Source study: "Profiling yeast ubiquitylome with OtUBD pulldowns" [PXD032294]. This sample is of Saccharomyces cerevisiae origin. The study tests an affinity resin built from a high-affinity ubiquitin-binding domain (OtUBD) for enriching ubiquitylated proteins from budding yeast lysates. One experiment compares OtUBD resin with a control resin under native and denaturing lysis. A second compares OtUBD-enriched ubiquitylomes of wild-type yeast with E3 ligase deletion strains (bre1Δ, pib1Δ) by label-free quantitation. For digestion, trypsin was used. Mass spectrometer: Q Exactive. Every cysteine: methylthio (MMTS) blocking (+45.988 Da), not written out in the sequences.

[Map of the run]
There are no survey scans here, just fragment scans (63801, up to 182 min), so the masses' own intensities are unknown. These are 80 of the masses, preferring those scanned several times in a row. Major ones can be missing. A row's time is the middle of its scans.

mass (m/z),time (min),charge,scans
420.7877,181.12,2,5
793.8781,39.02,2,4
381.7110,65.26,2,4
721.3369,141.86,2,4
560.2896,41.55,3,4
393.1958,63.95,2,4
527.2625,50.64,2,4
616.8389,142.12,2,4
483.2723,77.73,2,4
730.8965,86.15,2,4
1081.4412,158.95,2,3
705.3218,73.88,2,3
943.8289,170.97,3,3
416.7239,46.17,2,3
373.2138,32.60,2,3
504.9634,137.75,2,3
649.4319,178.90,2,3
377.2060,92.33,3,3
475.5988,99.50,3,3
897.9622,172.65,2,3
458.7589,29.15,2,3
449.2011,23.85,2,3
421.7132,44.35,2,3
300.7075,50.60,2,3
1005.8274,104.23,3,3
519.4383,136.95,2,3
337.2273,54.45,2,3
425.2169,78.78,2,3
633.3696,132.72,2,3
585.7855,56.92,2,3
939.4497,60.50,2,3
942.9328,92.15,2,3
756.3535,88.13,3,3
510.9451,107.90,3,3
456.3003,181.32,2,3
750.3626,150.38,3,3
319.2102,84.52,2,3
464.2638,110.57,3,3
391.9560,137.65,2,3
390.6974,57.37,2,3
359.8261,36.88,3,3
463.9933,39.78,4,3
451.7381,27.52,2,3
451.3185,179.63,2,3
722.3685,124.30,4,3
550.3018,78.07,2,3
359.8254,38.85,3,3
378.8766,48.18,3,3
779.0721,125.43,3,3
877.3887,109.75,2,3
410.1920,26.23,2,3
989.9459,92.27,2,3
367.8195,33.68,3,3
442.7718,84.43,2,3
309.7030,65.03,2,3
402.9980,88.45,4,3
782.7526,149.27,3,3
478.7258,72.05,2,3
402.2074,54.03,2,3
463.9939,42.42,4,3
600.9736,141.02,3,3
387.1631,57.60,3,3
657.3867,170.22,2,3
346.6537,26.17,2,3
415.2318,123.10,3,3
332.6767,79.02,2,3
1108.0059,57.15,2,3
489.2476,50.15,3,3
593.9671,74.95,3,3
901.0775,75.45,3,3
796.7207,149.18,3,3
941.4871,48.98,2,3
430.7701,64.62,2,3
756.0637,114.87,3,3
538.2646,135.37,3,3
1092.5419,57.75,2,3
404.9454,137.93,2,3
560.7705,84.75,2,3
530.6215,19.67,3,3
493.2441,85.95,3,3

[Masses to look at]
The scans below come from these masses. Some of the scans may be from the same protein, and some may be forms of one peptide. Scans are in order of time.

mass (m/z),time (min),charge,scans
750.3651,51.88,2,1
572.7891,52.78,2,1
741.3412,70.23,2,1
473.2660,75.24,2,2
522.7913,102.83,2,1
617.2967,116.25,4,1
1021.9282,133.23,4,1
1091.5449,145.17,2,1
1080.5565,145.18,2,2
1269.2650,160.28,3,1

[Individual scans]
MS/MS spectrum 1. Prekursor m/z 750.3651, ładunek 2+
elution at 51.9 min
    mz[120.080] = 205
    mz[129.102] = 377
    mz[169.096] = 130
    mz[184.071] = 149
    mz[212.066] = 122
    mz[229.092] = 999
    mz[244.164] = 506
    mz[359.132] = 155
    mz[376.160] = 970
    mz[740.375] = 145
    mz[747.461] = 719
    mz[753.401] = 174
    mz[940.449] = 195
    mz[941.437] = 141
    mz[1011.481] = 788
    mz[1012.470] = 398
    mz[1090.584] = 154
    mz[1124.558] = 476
Interpreted peaks: 244.164 = y2 +PK, 940.449 = y8, 1011.481 = y9 +A, 1124.558 = y10 +L, 229.092 = b2 +NN, 376.160 = b3 +F, 129.102 = y1-H2O, 212.066 = b2-NH3, 359.132 = b3-NH3, 120.080 = F immonium
Peptide: NNFLAENSHTQPK (prob. 0.90)
From: Proteasome subunit beta type-2 (PUP1, P25043)

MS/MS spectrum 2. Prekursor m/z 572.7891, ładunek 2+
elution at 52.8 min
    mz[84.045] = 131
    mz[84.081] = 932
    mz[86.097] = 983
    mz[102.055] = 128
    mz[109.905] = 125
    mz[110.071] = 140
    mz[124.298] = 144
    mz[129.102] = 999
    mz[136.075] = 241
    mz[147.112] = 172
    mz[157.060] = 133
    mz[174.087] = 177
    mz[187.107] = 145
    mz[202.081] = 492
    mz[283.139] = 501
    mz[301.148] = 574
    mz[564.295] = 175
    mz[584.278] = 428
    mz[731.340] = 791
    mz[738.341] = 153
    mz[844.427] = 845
Interpreted peaks: 147.112 = y1 +K, 584.278 = y5, 731.340 = y6 +F, 844.427 = y7 +L, 202.081 = b2 +NS, 301.148 = b3 +V, 129.102 = y1-H2O, 283.139 = b3-H2O, 174.087 = a2, 187.107 = int SV, 84.045 = Q-NH3 immonium, 84.081 = K-NH3 immonium, 86.097 = L/I immonium, 110.071 = H immonium
Peptide: NSVLFGQHDK (prob. 0.99)
From: 2-(3-amino-3-carboxypropyl)histidine synthase subunit 2 (DPH2, P32461)

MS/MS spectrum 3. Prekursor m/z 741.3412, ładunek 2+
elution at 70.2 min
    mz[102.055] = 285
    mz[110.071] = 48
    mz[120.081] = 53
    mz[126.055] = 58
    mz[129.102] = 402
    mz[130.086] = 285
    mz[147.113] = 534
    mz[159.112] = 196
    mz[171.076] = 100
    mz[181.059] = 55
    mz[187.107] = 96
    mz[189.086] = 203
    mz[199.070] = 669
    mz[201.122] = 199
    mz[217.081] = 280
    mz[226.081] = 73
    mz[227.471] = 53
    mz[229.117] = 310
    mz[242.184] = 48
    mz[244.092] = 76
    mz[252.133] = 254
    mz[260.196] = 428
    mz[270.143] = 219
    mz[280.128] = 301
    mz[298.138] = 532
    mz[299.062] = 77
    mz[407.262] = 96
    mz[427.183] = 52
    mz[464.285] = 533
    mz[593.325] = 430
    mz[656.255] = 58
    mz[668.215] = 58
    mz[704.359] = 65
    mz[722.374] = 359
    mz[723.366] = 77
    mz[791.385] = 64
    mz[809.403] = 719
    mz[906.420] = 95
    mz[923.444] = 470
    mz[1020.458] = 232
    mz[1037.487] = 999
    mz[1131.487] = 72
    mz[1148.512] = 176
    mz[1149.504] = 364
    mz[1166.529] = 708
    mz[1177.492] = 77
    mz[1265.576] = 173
Interpreted peaks: 147.113 = y1 +K, 260.196 = y2 +I, 407.262 = y3 +F, 464.285 = y4 +G, 593.325 = y5 +E, 722.374 = y6 +E, 809.403 = y7 +S, 923.444 = y8 +N, 1037.487 = y9 +N, 1166.529 = y10 +E, 217.081 = b2 +ES, 129.102 = y1-H2O, 130.086 = y1-NH3, 242.184 = y2-H2O, 704.359 = y6-H2O, 791.385 = y7-H2O, 906.420 = y8-NH3, 1020.458 = y9-NH3, 1148.512 = y10-H2O, 1149.504 = y10-NH3, 199.070 = b2-H2O, 298.138 = b3-H2O, 427.183 = b4-H2O, 656.255 = b6-NH3, 102.055 = a1, 189.086 = a2, 159.112 = int SV-CO, 187.107 = int SV, 201.122 = int VE-CO, 226.081 = int EN-H2O, 229.117 = int VE, 244.092 = int EN, 120.081 = F immonium
Peptide: ESVENNSEEGFIK (prob. 0.99)
From: Polyamine transporter TPO5 (TPO5, P36029)

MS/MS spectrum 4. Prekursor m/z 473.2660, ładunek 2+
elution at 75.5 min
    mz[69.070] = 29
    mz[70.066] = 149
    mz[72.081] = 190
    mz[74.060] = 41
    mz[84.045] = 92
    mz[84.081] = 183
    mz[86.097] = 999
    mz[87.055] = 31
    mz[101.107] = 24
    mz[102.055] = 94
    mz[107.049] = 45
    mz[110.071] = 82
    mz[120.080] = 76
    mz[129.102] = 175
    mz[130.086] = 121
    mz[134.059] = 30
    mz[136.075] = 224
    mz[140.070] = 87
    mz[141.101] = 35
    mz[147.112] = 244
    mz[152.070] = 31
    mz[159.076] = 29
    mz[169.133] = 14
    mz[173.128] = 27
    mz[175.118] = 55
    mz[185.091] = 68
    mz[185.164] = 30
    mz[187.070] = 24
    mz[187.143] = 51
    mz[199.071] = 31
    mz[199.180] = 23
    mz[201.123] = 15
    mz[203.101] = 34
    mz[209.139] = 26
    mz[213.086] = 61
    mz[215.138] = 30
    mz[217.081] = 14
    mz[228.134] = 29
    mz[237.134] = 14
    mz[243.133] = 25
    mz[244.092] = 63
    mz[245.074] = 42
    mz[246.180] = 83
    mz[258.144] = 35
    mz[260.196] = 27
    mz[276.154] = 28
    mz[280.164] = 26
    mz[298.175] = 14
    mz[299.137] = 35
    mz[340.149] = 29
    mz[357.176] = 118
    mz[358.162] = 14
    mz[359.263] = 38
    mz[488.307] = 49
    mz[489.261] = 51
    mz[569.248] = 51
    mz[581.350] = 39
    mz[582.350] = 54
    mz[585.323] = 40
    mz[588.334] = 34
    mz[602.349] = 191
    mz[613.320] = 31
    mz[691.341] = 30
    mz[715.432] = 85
Interpreted peaks: 147.112 = y1 +K, 246.180 = y2 +V, 359.263 = y3 +L, 488.307 = y4 +E, 602.349 = y5 +N, 715.432 = y6 +I, 129.102 = y1-H2O, 130.086 = y1-NH3, 585.323 = y5-NH3, 213.086 = b2-H2O, 569.248 = b5-H2O, 102.055 = a1, 203.101 = a2, 187.143 = int TI-CO, 215.138 = int TI, 228.134 = int IN, 243.133 = int EL, 244.092 = int NE, 357.176 = int INE, 72.081 = V immonium, 74.060 = T immonium, 84.045 = E-H2O immonium, 84.081 = K-NH3 immonium, 86.097 = L/I immonium, 87.055 = N immonium, 101.107 = K immonium
Peptide: ETINELVK (prob. 0.99)
From: 2-(3-amino-3-carboxypropyl)histidine synthase subunit 2 (DPH2, P32461)

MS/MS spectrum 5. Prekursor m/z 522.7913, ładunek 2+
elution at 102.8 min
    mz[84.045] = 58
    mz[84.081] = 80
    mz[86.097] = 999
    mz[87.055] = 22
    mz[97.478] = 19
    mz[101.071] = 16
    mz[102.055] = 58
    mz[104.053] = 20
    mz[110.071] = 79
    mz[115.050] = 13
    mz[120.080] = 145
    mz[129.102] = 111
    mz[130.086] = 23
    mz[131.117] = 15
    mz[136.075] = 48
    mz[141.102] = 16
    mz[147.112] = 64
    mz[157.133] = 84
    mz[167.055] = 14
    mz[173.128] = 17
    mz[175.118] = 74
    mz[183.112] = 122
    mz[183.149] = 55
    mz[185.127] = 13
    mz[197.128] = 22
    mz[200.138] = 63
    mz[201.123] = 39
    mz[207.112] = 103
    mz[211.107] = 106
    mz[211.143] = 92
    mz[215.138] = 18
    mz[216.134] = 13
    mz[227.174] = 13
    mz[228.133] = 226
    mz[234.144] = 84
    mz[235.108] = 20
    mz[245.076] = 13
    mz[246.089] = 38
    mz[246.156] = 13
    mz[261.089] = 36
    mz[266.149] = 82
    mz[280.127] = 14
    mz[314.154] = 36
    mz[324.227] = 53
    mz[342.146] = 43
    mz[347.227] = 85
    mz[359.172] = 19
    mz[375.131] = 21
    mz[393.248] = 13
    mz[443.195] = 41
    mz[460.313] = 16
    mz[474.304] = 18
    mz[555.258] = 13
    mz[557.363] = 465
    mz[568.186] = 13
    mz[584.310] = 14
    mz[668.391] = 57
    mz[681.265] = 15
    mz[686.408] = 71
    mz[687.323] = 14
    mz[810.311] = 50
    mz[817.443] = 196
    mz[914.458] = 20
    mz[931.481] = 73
Interpreted peaks: 147.112 = y1 +K, 234.144 = y2 +S, 347.227 = y3 +L, 460.313 = y4 +L, 557.363 = y5 +P, 686.408 = y6 +E, 817.443 = y7 +M, 931.481 = y8 +N, 228.133 = b2 +LN, 359.172 = b3 +M, 129.102 = y1-H2O, 130.086 = y1-NH3, 216.134 = y2-H2O, 668.391 = y6-H2O, 914.458 = y8-NH3, 211.107 = b2-NH3, 342.146 = b3-NH3, 200.138 = a2, 173.128 = int LS-CO, 183.112 = int LS-H2O, 183.149 = int PL-CO, 201.123 = int LS, 211.143 = int PL, 227.174 = int LL, 246.089 = int NM, 261.089 = int ME, 324.227 = int PLL, 375.131 = int NME, 84.045 = E-H2O immonium, 84.081 = K-NH3 immonium, 86.097 = L/I immonium, 87.055 = N immonium, 102.055 = E immonium, 104.053 = M immonium
Peptide: LNMEPLLSK (prob. 0.99)
From: Arrestin-related trafficking adapter 3 (ALY2, P47029)

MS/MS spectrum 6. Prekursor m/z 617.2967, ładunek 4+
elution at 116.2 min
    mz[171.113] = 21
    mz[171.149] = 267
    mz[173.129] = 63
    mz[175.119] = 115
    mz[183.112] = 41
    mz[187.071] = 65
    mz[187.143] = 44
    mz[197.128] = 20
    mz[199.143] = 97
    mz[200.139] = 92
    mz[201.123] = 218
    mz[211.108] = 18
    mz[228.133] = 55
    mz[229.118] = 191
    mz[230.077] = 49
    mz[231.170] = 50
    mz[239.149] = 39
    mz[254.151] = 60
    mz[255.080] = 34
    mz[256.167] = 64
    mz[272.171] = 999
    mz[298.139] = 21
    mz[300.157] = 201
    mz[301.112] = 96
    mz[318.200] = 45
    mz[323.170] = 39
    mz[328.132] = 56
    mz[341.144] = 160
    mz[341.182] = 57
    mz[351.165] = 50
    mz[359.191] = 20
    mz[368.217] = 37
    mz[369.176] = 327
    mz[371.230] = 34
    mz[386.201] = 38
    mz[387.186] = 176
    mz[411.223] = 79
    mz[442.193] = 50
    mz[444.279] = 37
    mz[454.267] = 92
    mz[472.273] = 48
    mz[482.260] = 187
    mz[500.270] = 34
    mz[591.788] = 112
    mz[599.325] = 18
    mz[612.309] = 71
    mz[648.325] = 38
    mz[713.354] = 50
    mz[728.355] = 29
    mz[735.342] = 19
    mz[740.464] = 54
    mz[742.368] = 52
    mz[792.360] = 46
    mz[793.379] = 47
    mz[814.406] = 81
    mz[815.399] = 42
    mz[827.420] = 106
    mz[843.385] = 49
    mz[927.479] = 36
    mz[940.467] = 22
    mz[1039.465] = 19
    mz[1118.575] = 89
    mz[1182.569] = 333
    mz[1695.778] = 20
Interpreted peaks: 175.119 = y1 +R, 272.171 = y2 +P, 612.309 = y5 +PQD, 713.354 = y6 +T, 814.406 = y7 +T, 927.479 = y8 +L, 187.071 = b2 +AD, 301.112 = b3 +N, 300.157 = int TTP, 341.144 = int PQD, 442.193 = int TPQD
Peptide: ADNISPEDYHLFHLTTPQDPR (prob. 0.90)
From: 2-(3-amino-3-carboxypropyl)histidine synthase subunit 2 (DPH2, P32461)

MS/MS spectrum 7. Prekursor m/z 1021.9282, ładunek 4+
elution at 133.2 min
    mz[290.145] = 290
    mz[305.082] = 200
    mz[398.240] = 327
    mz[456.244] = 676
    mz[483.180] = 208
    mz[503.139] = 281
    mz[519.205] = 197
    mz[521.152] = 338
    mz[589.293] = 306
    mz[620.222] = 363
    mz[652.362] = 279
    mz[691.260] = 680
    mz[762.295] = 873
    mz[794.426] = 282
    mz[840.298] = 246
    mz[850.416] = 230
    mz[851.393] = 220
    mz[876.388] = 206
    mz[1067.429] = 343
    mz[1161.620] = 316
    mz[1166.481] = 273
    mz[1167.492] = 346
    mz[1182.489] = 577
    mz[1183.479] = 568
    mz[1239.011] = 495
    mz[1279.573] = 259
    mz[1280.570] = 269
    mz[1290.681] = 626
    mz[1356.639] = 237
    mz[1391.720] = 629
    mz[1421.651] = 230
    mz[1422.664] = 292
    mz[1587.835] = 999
Interpreted peaks: 290.145 = y2 +DR, 589.293 = y5 +LAD, 851.393 = y7 +FD, 1182.489 = y20(2+), 1239.011 = y21(2+) +I, 519.205 = b5, 1279.573 = y22-H2O(2+)
Peptide: SSTENPFEENEENVITDYGDEHHTAEQEFDLADDR selected as M+2 (prob. 0.45) / SSTENPFEEN[+0.9840]EENVITDYGDEHHTAEQEFDLADDR selected as M+1 (prob. 0.05) / SSTENPFEENEEN[+0.9840]VITDYGDEHHTAEQEFDLADDR selected as M+1 (prob. 0.05)
A deamidated peptide is hard to tell from a heavier isotope of the unmodified one.
From: Polyamine transporter TPO5 (TPO5, P36029), if the peptide is right

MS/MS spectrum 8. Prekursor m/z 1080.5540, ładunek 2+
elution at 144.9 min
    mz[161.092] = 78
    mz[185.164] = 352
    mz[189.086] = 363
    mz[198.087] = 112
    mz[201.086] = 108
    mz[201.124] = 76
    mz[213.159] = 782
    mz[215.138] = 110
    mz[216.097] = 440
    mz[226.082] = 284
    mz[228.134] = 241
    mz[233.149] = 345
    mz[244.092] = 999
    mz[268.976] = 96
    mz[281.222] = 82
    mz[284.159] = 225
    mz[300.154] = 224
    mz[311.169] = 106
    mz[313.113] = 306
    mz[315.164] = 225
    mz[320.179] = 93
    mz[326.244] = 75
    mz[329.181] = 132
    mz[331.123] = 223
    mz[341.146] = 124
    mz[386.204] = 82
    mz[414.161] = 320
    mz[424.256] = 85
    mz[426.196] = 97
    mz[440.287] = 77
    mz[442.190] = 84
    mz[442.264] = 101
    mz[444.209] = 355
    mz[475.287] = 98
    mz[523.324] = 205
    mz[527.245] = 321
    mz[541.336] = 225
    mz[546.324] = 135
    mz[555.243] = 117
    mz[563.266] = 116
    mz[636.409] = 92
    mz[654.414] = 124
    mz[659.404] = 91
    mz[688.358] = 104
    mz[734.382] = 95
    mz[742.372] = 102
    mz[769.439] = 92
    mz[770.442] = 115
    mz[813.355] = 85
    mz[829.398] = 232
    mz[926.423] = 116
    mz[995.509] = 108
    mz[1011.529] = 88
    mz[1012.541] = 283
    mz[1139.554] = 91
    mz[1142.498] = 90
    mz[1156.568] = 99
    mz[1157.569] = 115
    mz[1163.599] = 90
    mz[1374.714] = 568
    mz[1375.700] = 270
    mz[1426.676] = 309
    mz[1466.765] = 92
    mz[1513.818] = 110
Interpreted peaks: 233.149 = y2 +TL, 320.179 = y3 +S, 563.266 = y5 +NE, 213.159 = b2 +VL, 326.244 = b3 +I, 440.287 = b4 +N, 541.336 = b5 +T, 654.414 = b6 +L, 769.439 = b7 +D, 1012.541 = b9 +NE, 1156.568 = b11 +SG, 215.138 = y2-H2O, 523.324 = b5-H2O, 636.409 = b6-H2O, 995.509 = b9-NH3, 1139.554 = b11-NH3, 1466.765 = b14-H2O, 185.164 = a2, 311.169 = int INT-H2O, 313.113 = int NES-H2O, 315.164 = int SIN, 329.181 = int INT, 331.123 = int NES, 386.204 = int SGLQ, 442.264 = int LINT, 444.209 = int NTLD, 1157.569 = b11 iso1
Peptide: VLINTLDNESGLQSINESTL (prob. 0.99)
From: Arrestin-related trafficking adapter 3 (ALY2, P47029)

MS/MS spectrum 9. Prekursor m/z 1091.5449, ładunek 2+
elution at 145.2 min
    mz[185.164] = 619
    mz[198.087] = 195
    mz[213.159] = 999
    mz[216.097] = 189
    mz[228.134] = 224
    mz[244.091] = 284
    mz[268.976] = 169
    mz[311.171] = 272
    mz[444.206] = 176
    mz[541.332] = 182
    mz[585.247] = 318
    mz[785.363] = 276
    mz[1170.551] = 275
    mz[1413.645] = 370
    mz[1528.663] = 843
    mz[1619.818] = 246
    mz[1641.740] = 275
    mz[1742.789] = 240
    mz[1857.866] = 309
Interpreted peaks: 585.247 = y5, 785.363 = y7 +SI, 1170.551 = y11, 1413.645 = y13 +NE, 1528.663 = y14 +D, 1641.740 = y15 +L, 1742.789 = y16 +T, 213.159 = b2 +VL, 541.332 = b5 +INT, 185.164 = a2, 198.087 = int NT-H2O, 216.097 = int NT, 228.134 = int IN, 244.091 = int NE, 444.206 = int NTLD
Peptide: VLINTLDNESGLQSINESTL, carrying a sodium ion in place of a proton (+21.982 Da) at an undetermined site (prob. 0.40)
From: Arrestin-related trafficking adapter 3 (ALY2, P47029), if the peptide is right

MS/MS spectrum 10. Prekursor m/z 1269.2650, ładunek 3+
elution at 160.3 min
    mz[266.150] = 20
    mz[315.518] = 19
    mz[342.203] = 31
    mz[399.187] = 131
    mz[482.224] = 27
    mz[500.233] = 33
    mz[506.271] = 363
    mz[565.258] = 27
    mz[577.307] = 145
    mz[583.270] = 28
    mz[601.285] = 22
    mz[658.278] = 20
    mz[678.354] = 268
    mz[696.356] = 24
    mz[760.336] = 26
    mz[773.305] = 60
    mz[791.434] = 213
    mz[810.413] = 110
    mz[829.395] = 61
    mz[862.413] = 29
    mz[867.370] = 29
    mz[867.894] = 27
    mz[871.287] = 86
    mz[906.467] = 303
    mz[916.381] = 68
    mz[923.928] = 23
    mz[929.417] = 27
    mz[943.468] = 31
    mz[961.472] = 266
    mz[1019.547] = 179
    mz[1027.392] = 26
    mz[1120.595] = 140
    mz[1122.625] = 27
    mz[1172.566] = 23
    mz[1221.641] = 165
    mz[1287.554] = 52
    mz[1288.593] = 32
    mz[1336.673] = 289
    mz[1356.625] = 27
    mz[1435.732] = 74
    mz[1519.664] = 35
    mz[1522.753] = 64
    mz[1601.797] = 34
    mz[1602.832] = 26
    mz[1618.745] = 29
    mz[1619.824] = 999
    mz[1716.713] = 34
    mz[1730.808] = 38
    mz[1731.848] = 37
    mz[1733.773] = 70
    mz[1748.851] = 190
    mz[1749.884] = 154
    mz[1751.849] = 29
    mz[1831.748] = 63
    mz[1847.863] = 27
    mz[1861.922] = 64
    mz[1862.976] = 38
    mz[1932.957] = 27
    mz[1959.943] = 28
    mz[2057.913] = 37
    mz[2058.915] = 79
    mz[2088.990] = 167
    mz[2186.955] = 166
Interpreted peaks: 506.271 = y4, 577.307 = y5 +A, 678.354 = y6 +T, 791.434 = y7 +I, 906.467 = y8 +D, 1019.547 = y9 +I, 1120.595 = y10 +T, 1221.641 = y11 +T, 1336.673 = y12 +D, 1435.732 = y13 +V, 1522.753 = y14 +S, 1619.824 = y15 +P, 810.413 = y15(2+), 1748.851 = y16 +E, 1861.922 = y17 +L, 961.472 = b8, 1172.566 = b10 +PN, 1716.713 = b14, 1831.748 = b15 +D, 916.381 = b15(2+), 2057.913 = b17 +LL, 2186.955 = b18 +E, 1601.797 = y15-H2O, 1731.848 = y16-NH3, 943.468 = b8-H2O, 1356.625 = b12-H3PO4, 1519.664 = b13-H3PO4, 760.336 = b13-H3PO4(2+), 1618.745 = b14-H3PO4, 1733.773 = b15-H3PO4, 923.928 = b16-H3PO4(2+), 1959.943 = b17-H3PO4, 2088.990 = b18-H3PO4, 342.203 = int DLL, 399.187 = int PSVD, 500.233 = int PSVDT, 601.285 = int PSVDTT, 2058.915 = b17 iso1
Peptide: VNEDSFLRPNDS[+79.9663]YVDLLEPSVDTTIDITAPYAR (prob. 0.95)
From: Arrestin-related trafficking adapter 3 (ALY2, P47029)

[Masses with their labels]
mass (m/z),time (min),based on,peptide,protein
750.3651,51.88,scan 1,NNFLAENSHTQPK,PUP1
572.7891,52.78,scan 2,NSVLFGQHDK,DPH2
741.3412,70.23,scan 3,ESVENNSEEGFIK,TPO5
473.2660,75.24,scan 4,ETINELVK,DPH2
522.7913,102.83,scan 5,LNMEPLLSK,ALY2
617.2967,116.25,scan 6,ADNISPEDYHLFHLTTPQDPR,DPH2
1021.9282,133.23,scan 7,SSTENPFEENEENVITDYGDEHHTAEQEFDLADDR selected as M+2 (only a guess),"TPO5, if the peptide is right"
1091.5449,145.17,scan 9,"VLINTLDNESGLQSINESTL and a sodium ion in place of a proton (+21.982 Da), position not fixed by the fragments (only a guess)","ALY2, if the peptide is right"
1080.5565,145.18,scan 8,VLINTLDNESGLQSINESTL,ALY2
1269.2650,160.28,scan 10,VNEDSFLRPNDS[+79.9663]YVDLLEPSVDTTIDITAPYAR,ALY2

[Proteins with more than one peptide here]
- Scans 2, 4 and 6: 3 peptides of 2-(3-amino-3-carboxypropyl)histidine synthase subunit 2 (DPH2, P32461). These scans cover residues 230-260 and 319-326 of its 534 residues.
- Scans 5, 8 and 10: 3 peptides of Arrestin-related trafficking adapter 3 (ALY2, P47029). These scans cover residues 904-912, 920-952 and 1027-1046 of its 1046 residues. Scan 9 may belong here too.